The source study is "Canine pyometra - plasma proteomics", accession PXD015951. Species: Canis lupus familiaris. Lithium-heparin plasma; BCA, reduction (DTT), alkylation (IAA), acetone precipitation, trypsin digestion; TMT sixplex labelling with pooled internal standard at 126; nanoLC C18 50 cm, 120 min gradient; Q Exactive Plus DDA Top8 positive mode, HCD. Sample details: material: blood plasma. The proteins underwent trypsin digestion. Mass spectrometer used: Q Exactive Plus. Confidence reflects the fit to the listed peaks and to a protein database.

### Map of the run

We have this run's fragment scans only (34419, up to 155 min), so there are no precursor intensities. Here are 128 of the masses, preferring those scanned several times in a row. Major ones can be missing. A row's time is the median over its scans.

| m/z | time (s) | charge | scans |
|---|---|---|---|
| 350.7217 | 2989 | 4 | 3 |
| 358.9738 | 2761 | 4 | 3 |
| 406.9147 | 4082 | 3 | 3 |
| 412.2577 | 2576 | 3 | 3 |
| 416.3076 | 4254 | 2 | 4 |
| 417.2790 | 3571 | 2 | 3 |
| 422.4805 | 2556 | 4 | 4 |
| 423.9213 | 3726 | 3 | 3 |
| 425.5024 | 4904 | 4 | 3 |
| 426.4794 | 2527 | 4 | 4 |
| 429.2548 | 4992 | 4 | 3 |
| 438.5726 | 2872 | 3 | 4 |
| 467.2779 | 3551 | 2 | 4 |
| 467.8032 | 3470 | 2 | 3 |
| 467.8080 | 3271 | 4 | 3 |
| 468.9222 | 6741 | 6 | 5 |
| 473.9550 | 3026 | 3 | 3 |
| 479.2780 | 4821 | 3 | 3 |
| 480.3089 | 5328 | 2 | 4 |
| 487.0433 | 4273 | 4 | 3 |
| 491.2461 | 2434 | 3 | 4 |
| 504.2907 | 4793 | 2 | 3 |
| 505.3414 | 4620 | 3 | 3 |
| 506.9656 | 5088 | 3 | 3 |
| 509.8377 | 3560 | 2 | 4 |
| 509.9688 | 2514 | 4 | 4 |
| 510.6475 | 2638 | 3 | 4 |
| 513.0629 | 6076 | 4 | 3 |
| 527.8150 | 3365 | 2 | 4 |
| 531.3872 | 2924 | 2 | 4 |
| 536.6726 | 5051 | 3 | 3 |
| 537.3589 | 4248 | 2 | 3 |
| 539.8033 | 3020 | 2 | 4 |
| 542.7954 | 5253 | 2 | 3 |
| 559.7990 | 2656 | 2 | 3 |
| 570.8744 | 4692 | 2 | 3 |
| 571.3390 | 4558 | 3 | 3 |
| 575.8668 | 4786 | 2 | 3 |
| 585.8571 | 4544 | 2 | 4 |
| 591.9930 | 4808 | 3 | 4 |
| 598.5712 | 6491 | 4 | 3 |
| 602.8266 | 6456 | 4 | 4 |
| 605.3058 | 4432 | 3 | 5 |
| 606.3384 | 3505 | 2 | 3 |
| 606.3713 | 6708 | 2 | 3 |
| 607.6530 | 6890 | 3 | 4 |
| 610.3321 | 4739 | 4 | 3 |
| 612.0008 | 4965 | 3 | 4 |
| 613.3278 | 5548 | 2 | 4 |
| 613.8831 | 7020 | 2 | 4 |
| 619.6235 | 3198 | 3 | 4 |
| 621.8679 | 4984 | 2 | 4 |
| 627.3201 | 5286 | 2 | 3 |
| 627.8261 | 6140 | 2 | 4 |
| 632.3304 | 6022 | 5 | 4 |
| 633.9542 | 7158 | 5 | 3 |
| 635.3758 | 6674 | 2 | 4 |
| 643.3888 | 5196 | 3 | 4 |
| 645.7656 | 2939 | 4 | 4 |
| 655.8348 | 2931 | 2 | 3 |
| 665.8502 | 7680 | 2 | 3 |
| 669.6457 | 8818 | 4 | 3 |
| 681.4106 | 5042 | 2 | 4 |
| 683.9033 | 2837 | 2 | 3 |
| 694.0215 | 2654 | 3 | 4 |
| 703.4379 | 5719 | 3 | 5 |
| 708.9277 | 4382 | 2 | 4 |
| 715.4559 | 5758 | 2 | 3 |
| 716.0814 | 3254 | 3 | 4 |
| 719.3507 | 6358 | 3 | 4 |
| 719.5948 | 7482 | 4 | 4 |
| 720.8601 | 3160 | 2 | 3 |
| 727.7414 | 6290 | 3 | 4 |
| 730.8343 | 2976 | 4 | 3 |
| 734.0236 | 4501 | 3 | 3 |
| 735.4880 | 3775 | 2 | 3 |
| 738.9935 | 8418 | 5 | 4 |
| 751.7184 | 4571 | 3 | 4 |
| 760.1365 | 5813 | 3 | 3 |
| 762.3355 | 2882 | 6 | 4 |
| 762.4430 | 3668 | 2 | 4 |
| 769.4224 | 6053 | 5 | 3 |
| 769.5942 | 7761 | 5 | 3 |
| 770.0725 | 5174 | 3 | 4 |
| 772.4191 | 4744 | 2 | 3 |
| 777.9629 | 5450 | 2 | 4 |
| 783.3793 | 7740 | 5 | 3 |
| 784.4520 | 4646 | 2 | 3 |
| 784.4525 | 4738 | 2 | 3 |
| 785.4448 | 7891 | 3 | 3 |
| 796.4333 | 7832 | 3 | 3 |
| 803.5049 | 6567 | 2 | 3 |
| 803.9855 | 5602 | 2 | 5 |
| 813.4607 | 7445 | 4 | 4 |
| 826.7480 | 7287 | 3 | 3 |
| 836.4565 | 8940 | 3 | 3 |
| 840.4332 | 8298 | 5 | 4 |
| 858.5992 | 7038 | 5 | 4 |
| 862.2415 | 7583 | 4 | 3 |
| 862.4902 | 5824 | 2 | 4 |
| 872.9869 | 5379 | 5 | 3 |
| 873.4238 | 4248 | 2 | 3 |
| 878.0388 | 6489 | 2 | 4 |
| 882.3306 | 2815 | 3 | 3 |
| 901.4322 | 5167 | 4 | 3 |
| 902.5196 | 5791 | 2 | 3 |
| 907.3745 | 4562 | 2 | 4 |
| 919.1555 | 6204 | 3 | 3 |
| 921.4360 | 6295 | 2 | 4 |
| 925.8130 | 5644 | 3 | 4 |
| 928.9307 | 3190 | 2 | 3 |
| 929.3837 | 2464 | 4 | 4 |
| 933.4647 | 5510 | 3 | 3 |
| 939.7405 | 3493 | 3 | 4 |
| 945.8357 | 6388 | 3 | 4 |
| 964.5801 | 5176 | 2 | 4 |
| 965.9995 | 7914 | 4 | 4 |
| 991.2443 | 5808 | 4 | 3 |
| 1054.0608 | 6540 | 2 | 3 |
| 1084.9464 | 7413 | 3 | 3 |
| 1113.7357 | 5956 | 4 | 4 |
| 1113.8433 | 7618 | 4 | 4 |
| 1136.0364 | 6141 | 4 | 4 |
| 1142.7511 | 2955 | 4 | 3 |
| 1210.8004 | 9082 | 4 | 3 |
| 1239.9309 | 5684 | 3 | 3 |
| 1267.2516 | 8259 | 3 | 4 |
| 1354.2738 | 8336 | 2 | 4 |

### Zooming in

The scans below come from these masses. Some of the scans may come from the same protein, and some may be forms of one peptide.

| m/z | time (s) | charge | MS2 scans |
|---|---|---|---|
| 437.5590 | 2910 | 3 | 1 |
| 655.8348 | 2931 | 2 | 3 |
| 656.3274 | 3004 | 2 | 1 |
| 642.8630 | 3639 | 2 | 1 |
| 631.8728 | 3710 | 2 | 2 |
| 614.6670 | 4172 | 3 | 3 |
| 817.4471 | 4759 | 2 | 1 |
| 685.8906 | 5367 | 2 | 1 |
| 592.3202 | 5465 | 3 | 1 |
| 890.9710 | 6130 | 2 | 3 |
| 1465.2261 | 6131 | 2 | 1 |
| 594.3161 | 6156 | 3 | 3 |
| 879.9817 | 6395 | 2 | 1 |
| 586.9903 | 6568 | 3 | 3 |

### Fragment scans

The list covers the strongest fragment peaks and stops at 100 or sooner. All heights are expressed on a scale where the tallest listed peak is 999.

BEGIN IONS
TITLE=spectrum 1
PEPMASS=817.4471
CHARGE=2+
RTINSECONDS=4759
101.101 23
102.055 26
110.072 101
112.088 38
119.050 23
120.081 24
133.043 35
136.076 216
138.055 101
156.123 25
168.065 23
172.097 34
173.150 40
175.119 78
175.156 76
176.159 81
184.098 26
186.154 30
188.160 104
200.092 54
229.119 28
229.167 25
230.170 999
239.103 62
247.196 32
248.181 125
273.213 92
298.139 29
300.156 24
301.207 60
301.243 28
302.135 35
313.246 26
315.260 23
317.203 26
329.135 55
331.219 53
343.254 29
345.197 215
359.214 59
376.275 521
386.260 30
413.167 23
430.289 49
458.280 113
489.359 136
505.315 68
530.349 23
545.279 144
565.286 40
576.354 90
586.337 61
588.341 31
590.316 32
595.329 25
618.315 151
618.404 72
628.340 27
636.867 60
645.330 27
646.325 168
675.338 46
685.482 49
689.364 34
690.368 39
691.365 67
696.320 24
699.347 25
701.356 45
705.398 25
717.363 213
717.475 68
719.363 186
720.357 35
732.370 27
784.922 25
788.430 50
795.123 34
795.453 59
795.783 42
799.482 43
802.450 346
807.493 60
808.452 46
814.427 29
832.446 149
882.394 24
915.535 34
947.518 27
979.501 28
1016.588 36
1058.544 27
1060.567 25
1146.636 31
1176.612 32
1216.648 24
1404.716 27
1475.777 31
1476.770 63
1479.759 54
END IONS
Suggested sequence: (tmt)-DLC(cam)TLPEAEK(tmt)
Match confidence: confident, 99%
Identified fragments: E immonium 102.055, C(cam) immonium 133.043, whole tag 230.170, internal PEA 298.139, a1 317.203, b1 345.197, y1 376.275, a2 430.289, b2 458.280, y2 505.315, y3 576.354, a3 590.316, b3 618.315, a4 691.365, b4-H2O 701.356, y4 705.398, b4 719.363, y5 802.450, precursor-H2O 2+ 808.452, b5-H2O 814.427, b5 832.446, y6 915.535, y7 1016.588, b7 1058.544, y8 1176.612

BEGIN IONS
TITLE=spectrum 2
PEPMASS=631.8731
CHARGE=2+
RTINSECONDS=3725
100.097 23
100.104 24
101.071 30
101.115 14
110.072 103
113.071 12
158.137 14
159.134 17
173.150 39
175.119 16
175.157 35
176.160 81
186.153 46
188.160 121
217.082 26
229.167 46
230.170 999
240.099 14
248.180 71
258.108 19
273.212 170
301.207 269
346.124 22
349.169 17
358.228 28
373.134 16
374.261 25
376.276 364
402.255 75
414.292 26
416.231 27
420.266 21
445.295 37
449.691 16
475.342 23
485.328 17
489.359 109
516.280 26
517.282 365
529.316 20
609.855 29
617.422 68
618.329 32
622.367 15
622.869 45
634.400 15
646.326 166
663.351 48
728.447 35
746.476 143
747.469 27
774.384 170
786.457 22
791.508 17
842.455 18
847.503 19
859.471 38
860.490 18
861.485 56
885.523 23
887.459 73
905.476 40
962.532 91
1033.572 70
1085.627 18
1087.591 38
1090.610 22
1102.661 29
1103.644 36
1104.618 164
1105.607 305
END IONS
Suggested sequence: (tmt)-ATDEQLK(tmt)
Match confidence: confident, 99%
Identified fragments: Q immonium 101.071, internal TD 217.082, whole tag 230.170, internal EQ-H2O 240.099, internal EQ 258.108, a1 273.212, b1 301.207, internal TDE 346.124, internal DEQ 373.134, a2 374.261, y1 376.276, b2 402.255, y2 489.359, b3 517.282, y3 617.422, a4 618.329, precursor-H2O 2+ 622.869, b4 646.326, y4-H2O 728.447, b5 774.384, a6 859.471, y5 861.485, b6 887.459, y6 962.532

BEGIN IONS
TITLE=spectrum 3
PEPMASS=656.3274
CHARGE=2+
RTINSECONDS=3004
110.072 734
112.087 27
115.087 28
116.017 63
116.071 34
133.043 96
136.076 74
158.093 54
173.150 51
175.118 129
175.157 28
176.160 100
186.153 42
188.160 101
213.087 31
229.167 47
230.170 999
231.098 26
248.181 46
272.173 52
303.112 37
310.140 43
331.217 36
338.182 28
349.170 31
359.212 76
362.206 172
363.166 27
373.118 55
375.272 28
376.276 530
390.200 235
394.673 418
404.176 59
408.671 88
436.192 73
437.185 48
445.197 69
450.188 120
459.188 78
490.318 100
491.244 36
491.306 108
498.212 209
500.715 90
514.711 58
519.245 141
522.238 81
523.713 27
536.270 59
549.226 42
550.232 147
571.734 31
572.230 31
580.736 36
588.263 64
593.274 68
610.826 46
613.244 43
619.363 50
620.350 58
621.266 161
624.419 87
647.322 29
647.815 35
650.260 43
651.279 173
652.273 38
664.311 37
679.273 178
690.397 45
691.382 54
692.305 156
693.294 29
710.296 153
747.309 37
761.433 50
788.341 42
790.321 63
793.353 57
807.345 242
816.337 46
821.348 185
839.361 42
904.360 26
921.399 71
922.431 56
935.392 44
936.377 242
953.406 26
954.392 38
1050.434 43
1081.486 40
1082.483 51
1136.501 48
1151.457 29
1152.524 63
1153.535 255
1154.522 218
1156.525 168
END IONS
Suggested sequence: (tmt)-C(cam)C(cam)AAEN(deam)K(tmt)
Match confidence: fairly confident, 85%
Next best: (tmt)-C(cam)C(cam)AAENK(tmt) with an M+1 precursor (doubtful, 15%)
Deamidation and a 13C precursor both add about 1 Da.
Identified fragments for the leading candidate: C(cam) immonium 133.043, whole tag 230.170, internal C(cam)AA 303.112, a1 362.206, y1 376.276, b1 390.200, y2 491.306, a2 522.238, b2 550.232, a3 593.274, y3 620.350, b3 621.266, precursor-H2O 2+ 647.322, precursor-NH3 2+ 647.815, a4 664.311, y4 691.382, b4 692.305, a5 793.353, b5 821.348, b6 936.377

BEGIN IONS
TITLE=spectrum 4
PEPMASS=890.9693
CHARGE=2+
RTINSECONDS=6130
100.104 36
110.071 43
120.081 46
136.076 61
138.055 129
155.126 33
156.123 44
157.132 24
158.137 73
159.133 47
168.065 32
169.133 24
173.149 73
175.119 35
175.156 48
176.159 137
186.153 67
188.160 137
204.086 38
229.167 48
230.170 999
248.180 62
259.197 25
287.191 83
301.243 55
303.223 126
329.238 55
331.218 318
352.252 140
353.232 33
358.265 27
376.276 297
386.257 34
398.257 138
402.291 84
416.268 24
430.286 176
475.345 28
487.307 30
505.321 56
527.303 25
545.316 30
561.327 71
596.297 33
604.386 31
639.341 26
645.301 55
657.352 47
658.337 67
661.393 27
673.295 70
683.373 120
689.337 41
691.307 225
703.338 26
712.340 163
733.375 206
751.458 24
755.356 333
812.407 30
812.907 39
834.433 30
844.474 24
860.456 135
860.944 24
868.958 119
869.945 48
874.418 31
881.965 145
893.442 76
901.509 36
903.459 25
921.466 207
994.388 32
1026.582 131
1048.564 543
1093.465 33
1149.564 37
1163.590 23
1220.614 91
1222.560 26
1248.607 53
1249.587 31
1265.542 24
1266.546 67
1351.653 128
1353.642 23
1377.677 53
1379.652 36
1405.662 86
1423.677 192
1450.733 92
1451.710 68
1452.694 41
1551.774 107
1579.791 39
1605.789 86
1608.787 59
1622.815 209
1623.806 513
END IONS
Suggested sequence: not identified

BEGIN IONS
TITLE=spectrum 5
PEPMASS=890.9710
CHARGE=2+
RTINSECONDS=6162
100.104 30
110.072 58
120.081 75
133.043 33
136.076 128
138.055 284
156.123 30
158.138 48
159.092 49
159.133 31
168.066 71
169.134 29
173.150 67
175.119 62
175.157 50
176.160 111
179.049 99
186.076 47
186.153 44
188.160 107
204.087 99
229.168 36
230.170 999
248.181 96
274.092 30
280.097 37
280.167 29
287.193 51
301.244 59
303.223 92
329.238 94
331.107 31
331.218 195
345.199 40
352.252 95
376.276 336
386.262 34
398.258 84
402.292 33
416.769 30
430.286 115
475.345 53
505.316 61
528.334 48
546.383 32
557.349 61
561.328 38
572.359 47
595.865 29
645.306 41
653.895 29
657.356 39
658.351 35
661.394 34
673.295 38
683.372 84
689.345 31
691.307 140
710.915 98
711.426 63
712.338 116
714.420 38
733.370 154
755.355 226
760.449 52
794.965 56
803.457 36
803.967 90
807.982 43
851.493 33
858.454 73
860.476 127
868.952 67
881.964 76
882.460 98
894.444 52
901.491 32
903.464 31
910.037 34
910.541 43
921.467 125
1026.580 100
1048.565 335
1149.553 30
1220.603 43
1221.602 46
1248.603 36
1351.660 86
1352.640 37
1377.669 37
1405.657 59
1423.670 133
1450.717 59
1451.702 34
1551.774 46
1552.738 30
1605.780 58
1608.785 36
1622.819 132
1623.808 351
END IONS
Suggested sequence: (tmt)-TVMGDFGAFVEK(tmt) with a sodium ion in place of a proton (+21.982 Da); the site is not settled
Match confidence: fairly confident, 90%
Identified fragments: F immonium 120.081, whole tag 230.170, a1 303.223, b1 331.218, y1 376.276, a2 402.292, b2 430.286, y2 505.316, b3 561.328, b5 755.355, precursor-H2O 2+ 881.964, precursor-NH3 2+ 882.460, y7 1026.580, y9 1220.603, y9 iso1 1221.602, y10 1351.660, a11 1377.669, b11 1405.657, y11 1450.717

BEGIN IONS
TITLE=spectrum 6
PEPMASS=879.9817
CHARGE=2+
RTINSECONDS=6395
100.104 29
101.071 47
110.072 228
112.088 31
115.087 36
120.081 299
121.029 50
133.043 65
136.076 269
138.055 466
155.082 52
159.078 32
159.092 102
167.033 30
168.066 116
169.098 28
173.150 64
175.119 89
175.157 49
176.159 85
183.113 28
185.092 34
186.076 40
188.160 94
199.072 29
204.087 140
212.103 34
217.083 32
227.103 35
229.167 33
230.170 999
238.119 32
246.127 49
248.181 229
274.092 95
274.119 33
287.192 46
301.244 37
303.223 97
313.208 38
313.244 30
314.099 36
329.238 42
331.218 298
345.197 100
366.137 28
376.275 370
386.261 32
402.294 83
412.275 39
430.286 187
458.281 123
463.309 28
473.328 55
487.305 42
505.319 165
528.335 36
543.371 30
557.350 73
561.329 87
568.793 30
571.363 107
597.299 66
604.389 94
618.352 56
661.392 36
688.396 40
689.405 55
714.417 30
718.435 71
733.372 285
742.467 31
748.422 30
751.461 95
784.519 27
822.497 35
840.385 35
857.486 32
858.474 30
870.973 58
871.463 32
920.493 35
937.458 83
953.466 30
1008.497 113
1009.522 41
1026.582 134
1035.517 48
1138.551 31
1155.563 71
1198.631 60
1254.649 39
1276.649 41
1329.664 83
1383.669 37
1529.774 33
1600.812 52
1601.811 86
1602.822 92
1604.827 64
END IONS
Relative to scan 5, this peptide measures about 21.98 Da lighter. Recurring here: that scan's b1, b2, b3, y1, y2 and y7. Moved by the same mass: that scan's b5 to 733.372, b11 to 1383.669, y9 to 1198.631, y10 to 1329.664.
Suggested sequence: (tmt)-TVMGDFGAFVEK(tmt)
Match confidence: confident, 99%
Identified fragments: F immonium 120.081, whole tag 230.170, a1 303.223, b1 331.218, y1 376.275, a2 402.294, b2-H2O 412.275, b2 430.286, y2-H2O 487.305, y2 505.319, b3 561.329, y3 604.389, b4 618.352, b5 733.372, y4 751.461, y5 822.497, precursor-H2O 2+ 870.973, precursor-NH3 2+ 871.463, b7 937.458, b8 1008.497, y7 1026.582, b9 1155.563, y9 1198.631, b10 1254.649, y10 1329.664, b11 1383.669

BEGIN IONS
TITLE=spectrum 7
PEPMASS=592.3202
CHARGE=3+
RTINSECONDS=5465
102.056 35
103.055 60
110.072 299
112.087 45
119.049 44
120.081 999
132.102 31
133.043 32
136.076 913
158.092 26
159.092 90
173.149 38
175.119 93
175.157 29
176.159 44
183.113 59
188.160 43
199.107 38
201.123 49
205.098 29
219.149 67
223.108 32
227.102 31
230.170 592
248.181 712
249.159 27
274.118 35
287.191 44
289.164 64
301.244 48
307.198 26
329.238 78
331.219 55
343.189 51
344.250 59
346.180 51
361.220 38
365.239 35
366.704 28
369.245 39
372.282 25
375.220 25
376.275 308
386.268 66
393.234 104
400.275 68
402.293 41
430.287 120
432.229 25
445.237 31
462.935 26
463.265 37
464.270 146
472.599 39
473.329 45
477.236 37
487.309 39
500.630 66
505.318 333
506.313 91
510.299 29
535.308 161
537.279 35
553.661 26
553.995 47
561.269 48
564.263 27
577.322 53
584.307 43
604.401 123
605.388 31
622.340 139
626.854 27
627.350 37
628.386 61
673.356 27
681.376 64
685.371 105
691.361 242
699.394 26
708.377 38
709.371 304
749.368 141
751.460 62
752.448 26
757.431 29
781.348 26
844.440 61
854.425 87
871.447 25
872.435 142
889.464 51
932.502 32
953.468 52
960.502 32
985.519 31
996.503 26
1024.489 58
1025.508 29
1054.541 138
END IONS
Compared with scan 6, this peptide measures about 15.99 Da heavier. Recurring here: scan 6's b1, b2, y1, y2 and y4. Shifted by that mass: that scan's b3 to 577.322, b5 to 749.368, b7 to 953.468, b8 to 1024.489.
Suggested sequence: (tmt)-TVM(ox)GDFGAFVEK(tmt)
Match confidence: confident, 99%
Identified fragments: E immonium 102.056, F immonium 120.081, whole tag 230.170, b1 331.219, y1 376.275, a2 402.293, b2 430.287, y2-H2O 487.309, y2 505.318, b3 577.322, b5-CH4SO 685.371, b5 749.368, y4 751.460, b7-CH4SO 889.464, b7 953.468, b8-CH4SO 960.502, a8 996.503, b8 1024.489

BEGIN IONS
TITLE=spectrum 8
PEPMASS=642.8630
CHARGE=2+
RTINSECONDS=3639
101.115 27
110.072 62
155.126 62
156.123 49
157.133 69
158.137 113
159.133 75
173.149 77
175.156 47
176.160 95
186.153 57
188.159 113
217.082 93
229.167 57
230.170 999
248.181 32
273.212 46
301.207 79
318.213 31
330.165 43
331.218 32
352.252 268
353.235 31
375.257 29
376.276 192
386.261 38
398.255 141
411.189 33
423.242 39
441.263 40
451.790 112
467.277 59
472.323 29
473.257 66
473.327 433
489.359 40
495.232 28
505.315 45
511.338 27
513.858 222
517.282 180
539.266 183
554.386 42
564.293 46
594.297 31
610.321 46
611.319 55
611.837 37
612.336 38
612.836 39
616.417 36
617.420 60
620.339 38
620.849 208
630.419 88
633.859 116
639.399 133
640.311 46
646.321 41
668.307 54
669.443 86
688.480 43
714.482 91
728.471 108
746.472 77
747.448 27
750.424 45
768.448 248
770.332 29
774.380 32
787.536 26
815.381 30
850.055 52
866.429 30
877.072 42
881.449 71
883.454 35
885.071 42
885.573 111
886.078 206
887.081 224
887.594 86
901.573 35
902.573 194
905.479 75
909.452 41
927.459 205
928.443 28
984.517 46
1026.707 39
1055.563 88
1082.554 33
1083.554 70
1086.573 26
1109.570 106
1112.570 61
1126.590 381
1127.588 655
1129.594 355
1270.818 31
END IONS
Suggested sequence: (tmt)-ATDEQLK(tmt) with a sodium ion in place of a proton (+21.982 Da) (unlocalised)
Match confidence: tentative, 40%
Identified fragments: whole tag 230.170, a1 273.212, b1 301.207, y1 376.276, y2 489.359, b3 517.282, y3 617.420, precursor-H2O 2+ 633.859, a4 640.311, b4 668.307, y4-H2O 750.424, y4 768.448, a6 881.449, b6 909.452, y6 984.517

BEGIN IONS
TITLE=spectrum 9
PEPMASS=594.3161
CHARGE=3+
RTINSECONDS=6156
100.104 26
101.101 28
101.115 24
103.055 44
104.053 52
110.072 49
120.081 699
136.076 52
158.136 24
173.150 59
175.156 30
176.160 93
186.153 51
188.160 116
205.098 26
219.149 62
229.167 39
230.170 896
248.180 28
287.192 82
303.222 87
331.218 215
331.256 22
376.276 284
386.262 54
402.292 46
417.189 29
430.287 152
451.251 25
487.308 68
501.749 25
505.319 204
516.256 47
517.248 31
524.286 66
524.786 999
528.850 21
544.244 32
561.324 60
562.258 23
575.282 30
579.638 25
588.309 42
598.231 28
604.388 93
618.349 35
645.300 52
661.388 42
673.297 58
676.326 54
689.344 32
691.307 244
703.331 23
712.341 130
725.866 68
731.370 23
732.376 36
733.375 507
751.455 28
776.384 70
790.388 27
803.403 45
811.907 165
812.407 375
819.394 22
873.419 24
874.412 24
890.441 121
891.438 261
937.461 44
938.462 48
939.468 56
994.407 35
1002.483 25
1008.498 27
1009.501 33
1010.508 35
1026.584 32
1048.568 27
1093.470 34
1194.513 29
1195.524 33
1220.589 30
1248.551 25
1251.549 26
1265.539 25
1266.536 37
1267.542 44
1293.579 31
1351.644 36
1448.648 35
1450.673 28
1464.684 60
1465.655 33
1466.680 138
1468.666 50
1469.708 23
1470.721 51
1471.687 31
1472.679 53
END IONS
Same neutral mass and time as scan 5, whose b2, b3, y2, y7, y9 and y10 are here too. So it is probably the same peptide, though this scan can't settle it alone.
Suggested sequence: no confident match

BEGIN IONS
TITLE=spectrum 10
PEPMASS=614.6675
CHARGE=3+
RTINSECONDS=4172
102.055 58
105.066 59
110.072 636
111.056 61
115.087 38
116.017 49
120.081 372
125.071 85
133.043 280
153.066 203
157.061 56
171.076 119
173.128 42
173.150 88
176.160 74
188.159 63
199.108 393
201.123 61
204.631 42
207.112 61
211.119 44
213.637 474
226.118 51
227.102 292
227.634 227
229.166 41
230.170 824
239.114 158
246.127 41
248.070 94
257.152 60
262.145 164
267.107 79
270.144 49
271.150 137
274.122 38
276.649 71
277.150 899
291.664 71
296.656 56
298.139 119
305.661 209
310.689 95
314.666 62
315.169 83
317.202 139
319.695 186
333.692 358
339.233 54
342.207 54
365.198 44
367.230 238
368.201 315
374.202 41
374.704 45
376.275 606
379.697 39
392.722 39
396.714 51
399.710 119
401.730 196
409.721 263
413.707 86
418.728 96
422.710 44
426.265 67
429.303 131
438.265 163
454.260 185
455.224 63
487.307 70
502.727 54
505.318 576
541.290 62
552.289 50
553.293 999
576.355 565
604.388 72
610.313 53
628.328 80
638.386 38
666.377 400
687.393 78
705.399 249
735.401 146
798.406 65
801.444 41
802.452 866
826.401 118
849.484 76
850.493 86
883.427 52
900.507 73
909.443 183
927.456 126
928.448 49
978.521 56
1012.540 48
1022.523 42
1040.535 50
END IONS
Against scan 1, this peptide measures about 208.10 Da heavier. Shared peaks include that scan's y1, y2, y3, y4 and y5. Moved by the same mass: that scan's b1 to 553.293 (b3 here), b2 to 666.377 (b4 here), b3 to 826.401 (b5 here), b4 to 927.456 (b6 here), b5 to 1040.535 (b7 here).
Suggested sequence: (tmt)-HADLC(cam)TLPEAEK(tmt)
Match confidence: confident, 99%
Identified fragments: E immonium 102.055, H immonium 110.072, C(cam) immonium 133.043, internal PE-CO 199.108, internal PE 227.102, whole tag 230.170, internal LC(cam)-CO 246.127, internal LC(cam) 274.122, b3 2+ 277.150, internal PEA 298.139, b4 2+ 333.692, a1 339.233, b1 367.230, y1 376.275, y5-H2O 2+ 392.722, y5 2+ 401.730, b5 2+ 413.707, b2 438.265, b6-H2O 2+ 455.224, y2-H2O 487.307, y2 505.318, b3 553.293, y3 576.355, a4 638.386, b4 666.377, y4-H2O 687.393, y4 705.399, y5 802.452, b5 826.401, b6-H2O 909.443, b6 927.456, a7 1012.540, b7-H2O 1022.523, b7 1040.535

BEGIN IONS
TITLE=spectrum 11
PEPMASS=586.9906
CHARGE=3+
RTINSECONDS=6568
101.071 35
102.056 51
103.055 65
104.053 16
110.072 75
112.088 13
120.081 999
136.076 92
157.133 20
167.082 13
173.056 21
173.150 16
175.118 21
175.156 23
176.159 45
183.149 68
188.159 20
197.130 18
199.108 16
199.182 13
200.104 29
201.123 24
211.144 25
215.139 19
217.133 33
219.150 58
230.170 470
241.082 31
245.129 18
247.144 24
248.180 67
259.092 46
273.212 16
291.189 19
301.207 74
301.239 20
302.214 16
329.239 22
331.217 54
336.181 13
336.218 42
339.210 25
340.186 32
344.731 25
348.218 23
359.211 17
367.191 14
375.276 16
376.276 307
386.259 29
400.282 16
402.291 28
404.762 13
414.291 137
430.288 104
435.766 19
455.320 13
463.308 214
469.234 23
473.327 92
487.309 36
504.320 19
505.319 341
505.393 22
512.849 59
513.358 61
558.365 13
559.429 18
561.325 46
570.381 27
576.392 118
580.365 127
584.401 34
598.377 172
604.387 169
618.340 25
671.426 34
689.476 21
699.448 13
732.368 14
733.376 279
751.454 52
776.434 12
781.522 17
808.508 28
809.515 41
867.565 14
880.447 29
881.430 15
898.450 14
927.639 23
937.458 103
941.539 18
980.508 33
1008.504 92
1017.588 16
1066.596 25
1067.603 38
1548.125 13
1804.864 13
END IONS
The same neutral mass as scan 6, in a different charge state, but 3 min later. The peaks in common include scan 6's b4, b5, b7, b8, y1, y2, y3 and y4.
Suggested sequence: (tmt)-TVMGDFGAFVEK(tmt)
Match confidence: confident, 99%
Identified fragments: E immonium 102.056, M immonium 104.053, F immonium 120.081, internal GD 173.056, internal FV-CO 219.150, whole tag 230.170, internal FV 247.144, b1 331.217, y1 376.276, a2 402.291, b2 430.288, y2-H2O 487.309, y2 505.319, b3 561.325, y3 604.387, b4 618.340, b5 733.376, y4 751.454, b6 880.447, b7 937.458, a8 980.508, b8 1008.504
Probable second peptide in the scan: (tmt)-ALPSPIEEIISK(tmt)/3 at m/z 585.69, with b2 414.291, y2 463.308, y3 576.392, b4 598.377, y4 689.476, b6 808.508, b8 1066.596

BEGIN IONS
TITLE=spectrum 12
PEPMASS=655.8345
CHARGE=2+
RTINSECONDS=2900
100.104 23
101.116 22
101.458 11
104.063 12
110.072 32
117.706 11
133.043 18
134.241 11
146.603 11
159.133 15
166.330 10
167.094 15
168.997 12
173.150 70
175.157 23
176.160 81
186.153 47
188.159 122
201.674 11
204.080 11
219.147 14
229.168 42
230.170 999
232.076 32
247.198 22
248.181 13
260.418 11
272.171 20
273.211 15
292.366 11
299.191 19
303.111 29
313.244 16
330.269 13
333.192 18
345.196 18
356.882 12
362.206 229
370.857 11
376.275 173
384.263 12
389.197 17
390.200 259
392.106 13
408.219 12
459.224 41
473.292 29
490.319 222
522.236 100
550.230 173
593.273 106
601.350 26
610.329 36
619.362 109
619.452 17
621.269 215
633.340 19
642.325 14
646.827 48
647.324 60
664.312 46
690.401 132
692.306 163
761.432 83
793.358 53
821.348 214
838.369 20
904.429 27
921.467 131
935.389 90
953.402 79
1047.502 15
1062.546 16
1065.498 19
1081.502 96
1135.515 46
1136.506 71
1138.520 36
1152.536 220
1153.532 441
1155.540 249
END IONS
Against scan 3, this peptide measures about 0.99 Da lighter. Recurring here: that scan's b1, b2, b3, b4, b5 and y1. Shifted by that mass: that scan's b6 to 935.389, y2 to 490.319, y3 to 619.362, y4 to 690.401.
Suggested sequence: (tmt)-C(cam)C(cam)AAENK(tmt)
Match confidence: confident, 99%
Identified fragments: C(cam) immonium 133.043, internal C(cam)A-CO 204.080, whole tag 230.170, internal C(cam)A 232.076, internal C(cam)AA 303.111, a1 362.206, y1 376.275, b1 390.200, y2-NH3 473.292, y2 490.319, a2 522.236, b2 550.230, a3 593.273, y3-H2O 601.350, y3 619.362, b3 621.269, precursor-H2O 2+ 646.827, precursor-NH3 2+ 647.324, a4 664.312, y4 690.401, b4 692.306, y5 761.432, a5 793.358, b5 821.348, y6 921.467, b6 935.389

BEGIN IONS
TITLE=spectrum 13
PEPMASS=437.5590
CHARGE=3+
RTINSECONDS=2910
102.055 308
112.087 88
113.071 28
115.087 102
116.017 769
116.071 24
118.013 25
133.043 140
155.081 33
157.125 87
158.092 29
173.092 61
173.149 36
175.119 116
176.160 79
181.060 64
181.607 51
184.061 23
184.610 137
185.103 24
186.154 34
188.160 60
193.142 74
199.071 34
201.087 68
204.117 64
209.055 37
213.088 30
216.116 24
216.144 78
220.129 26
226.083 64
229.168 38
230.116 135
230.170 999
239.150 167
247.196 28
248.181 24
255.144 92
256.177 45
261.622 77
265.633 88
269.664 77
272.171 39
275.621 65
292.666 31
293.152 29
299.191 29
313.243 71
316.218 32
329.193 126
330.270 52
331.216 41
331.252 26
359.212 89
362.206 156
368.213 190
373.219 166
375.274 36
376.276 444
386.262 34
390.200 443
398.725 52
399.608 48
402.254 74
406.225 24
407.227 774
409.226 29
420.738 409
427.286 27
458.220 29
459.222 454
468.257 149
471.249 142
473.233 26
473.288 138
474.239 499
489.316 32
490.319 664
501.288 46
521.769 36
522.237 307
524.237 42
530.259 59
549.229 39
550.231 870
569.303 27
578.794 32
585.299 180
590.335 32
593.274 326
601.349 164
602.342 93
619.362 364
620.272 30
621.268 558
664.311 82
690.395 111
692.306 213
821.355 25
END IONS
The same neutral mass as scan 12, in a different charge state and at about the same time. Shared peaks include that scan's b2, b3, b4, b5, y1, y2, y3 and y4.
Suggested sequence: (tmt)-C(cam)C(cam)AAENK(tmt)
Match confidence: confident, 99%
Identified fragments: E immonium 102.055, C(cam) immonium 133.043, whole tag 230.170, a1 362.206, y1 376.276, b1 390.200, y2-NH3 473.288, y2 490.319, a2 522.237, b2 550.231, a3 593.274, y3-H2O 601.349, y3 619.362, b3 621.268, a4 664.311, y4 690.395, b4 692.306, b5 821.355

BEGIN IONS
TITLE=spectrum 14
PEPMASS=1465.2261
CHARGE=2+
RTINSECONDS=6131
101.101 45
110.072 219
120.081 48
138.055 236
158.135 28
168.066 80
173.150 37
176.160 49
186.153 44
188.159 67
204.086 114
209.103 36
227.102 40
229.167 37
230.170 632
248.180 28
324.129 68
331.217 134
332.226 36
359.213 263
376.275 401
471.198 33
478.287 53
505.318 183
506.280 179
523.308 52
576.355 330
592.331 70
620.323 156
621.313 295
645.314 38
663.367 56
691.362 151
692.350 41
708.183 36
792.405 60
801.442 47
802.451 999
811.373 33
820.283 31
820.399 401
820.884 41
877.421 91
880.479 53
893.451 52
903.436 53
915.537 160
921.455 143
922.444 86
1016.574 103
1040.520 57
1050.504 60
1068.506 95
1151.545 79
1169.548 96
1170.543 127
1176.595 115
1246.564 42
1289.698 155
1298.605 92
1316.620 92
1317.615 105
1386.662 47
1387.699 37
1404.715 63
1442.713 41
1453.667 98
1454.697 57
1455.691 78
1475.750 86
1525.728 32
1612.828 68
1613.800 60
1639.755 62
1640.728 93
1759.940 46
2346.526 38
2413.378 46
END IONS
Suggested sequence: unknown

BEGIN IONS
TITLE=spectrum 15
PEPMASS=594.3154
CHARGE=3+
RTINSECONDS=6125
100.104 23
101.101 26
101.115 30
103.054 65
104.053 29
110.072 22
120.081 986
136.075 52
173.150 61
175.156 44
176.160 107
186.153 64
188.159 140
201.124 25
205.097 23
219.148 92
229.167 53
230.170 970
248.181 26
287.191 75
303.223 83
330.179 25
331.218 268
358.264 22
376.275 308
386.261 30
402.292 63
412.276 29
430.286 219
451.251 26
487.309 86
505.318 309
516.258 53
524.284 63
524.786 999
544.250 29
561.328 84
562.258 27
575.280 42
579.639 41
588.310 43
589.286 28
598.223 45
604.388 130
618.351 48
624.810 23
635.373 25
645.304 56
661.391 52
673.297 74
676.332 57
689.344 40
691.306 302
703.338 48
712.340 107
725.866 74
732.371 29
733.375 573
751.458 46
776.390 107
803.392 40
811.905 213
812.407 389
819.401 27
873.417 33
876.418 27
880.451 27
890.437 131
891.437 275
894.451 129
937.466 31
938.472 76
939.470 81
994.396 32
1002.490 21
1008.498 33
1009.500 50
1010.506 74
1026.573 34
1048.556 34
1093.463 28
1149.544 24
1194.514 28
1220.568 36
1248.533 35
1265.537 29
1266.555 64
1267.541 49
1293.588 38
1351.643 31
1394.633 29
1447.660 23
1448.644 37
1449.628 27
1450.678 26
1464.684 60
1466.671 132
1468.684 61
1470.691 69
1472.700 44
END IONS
Suggested sequence: no reliable match

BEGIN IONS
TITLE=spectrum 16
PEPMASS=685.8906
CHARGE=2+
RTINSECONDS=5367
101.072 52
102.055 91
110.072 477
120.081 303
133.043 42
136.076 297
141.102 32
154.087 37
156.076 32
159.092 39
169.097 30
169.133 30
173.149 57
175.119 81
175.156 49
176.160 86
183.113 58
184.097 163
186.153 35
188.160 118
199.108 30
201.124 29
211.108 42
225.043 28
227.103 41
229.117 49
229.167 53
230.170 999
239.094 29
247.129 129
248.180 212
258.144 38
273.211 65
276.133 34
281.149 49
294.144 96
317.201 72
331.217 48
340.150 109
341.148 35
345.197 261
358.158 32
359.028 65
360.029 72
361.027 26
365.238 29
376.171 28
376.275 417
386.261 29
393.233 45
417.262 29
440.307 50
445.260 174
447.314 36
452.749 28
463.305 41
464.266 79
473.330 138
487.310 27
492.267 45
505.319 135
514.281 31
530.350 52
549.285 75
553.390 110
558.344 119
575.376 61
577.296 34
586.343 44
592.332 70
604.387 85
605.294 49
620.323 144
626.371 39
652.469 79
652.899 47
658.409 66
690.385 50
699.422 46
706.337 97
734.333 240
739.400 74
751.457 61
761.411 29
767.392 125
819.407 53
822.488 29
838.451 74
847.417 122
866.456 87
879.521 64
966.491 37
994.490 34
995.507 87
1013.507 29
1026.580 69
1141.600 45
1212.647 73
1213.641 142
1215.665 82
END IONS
Against scan 6, this peptide measures about 388.18 Da lighter. Recurring here: that scan's y1, y2, y3, y4, y5 and y7. Moved by the same mass: scan 6's b5 to 345.197 (b1 here), b7 to 549.285 (b3 here), b8 to 620.323 (b4 here), b9 to 767.392 (b5 here), b10 to 866.456 (b6 here).
Suggested sequence: (tmt)-DFGAFVEK(tmt)
Match confidence: confident, 99%
Identified fragments: E immonium 102.055, F immonium 120.081, whole tag 230.170, internal FGA 276.133, a1 317.201, b1 345.197, y1 376.275, a2 464.266, y2-H2O 487.310, b2 492.267, y2 505.319, b3 549.285, a4 592.332, y3 604.387, b4 620.323, a5 739.400, y4 751.457, b5 767.392, y5 822.488, b6 866.456, y6 879.521, b7 995.507, y7 1026.580

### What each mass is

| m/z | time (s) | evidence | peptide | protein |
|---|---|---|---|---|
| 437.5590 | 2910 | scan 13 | (tmt)-C(cam)C(cam)AAENK(tmt) | ALB |
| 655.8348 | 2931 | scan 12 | (tmt)-C(cam)C(cam)AAENK(tmt) | ALB |
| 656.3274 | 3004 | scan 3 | (tmt)-C(cam)C(cam)AAEN(deam)K(tmt) | ALB |
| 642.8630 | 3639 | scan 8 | (tmt)-ATDEQLK(tmt) plus a sodium ion in place of a proton (+21.982 Da), site not determined (only a guess) | ALB, if the peptide is right |
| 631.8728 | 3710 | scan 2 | (tmt)-ATDEQLK(tmt) | ALB |
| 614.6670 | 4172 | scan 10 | (tmt)-HADLC(cam)TLPEAEK(tmt) | ALB |
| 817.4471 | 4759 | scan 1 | (tmt)-DLC(cam)TLPEAEK(tmt) | ALB |
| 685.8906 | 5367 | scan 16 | (tmt)-DFGAFVEK(tmt) | ALB |
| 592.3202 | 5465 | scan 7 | (tmt)-TVM(ox)GDFGAFVEK(tmt) | ALB |
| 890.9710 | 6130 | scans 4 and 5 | (tmt)-TVMGDFGAFVEK(tmt) plus a sodium ion in place of a proton (+21.982 Da), site not determined | ALB |
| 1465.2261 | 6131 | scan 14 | unassigned | - |
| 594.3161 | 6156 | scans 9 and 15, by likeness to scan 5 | (tmt)-TVMGDFGAFVEK(tmt) plus a sodium ion in place of a proton (+21.982 Da), site not determined | ALB |
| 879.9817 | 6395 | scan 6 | (tmt)-TVMGDFGAFVEK(tmt) | ALB |
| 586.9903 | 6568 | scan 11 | (tmt)-TVMGDFGAFVEK(tmt) | ALB |

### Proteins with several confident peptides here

- Scans 1, 2, 3, 5, 6, 7, 10, 11, 12, 13 and 16: 6 peptides of Albumin (ALB, P49822). These scans cover residues 534-545 and 563-588 of its 608 residues. Scan 8 may belong here too.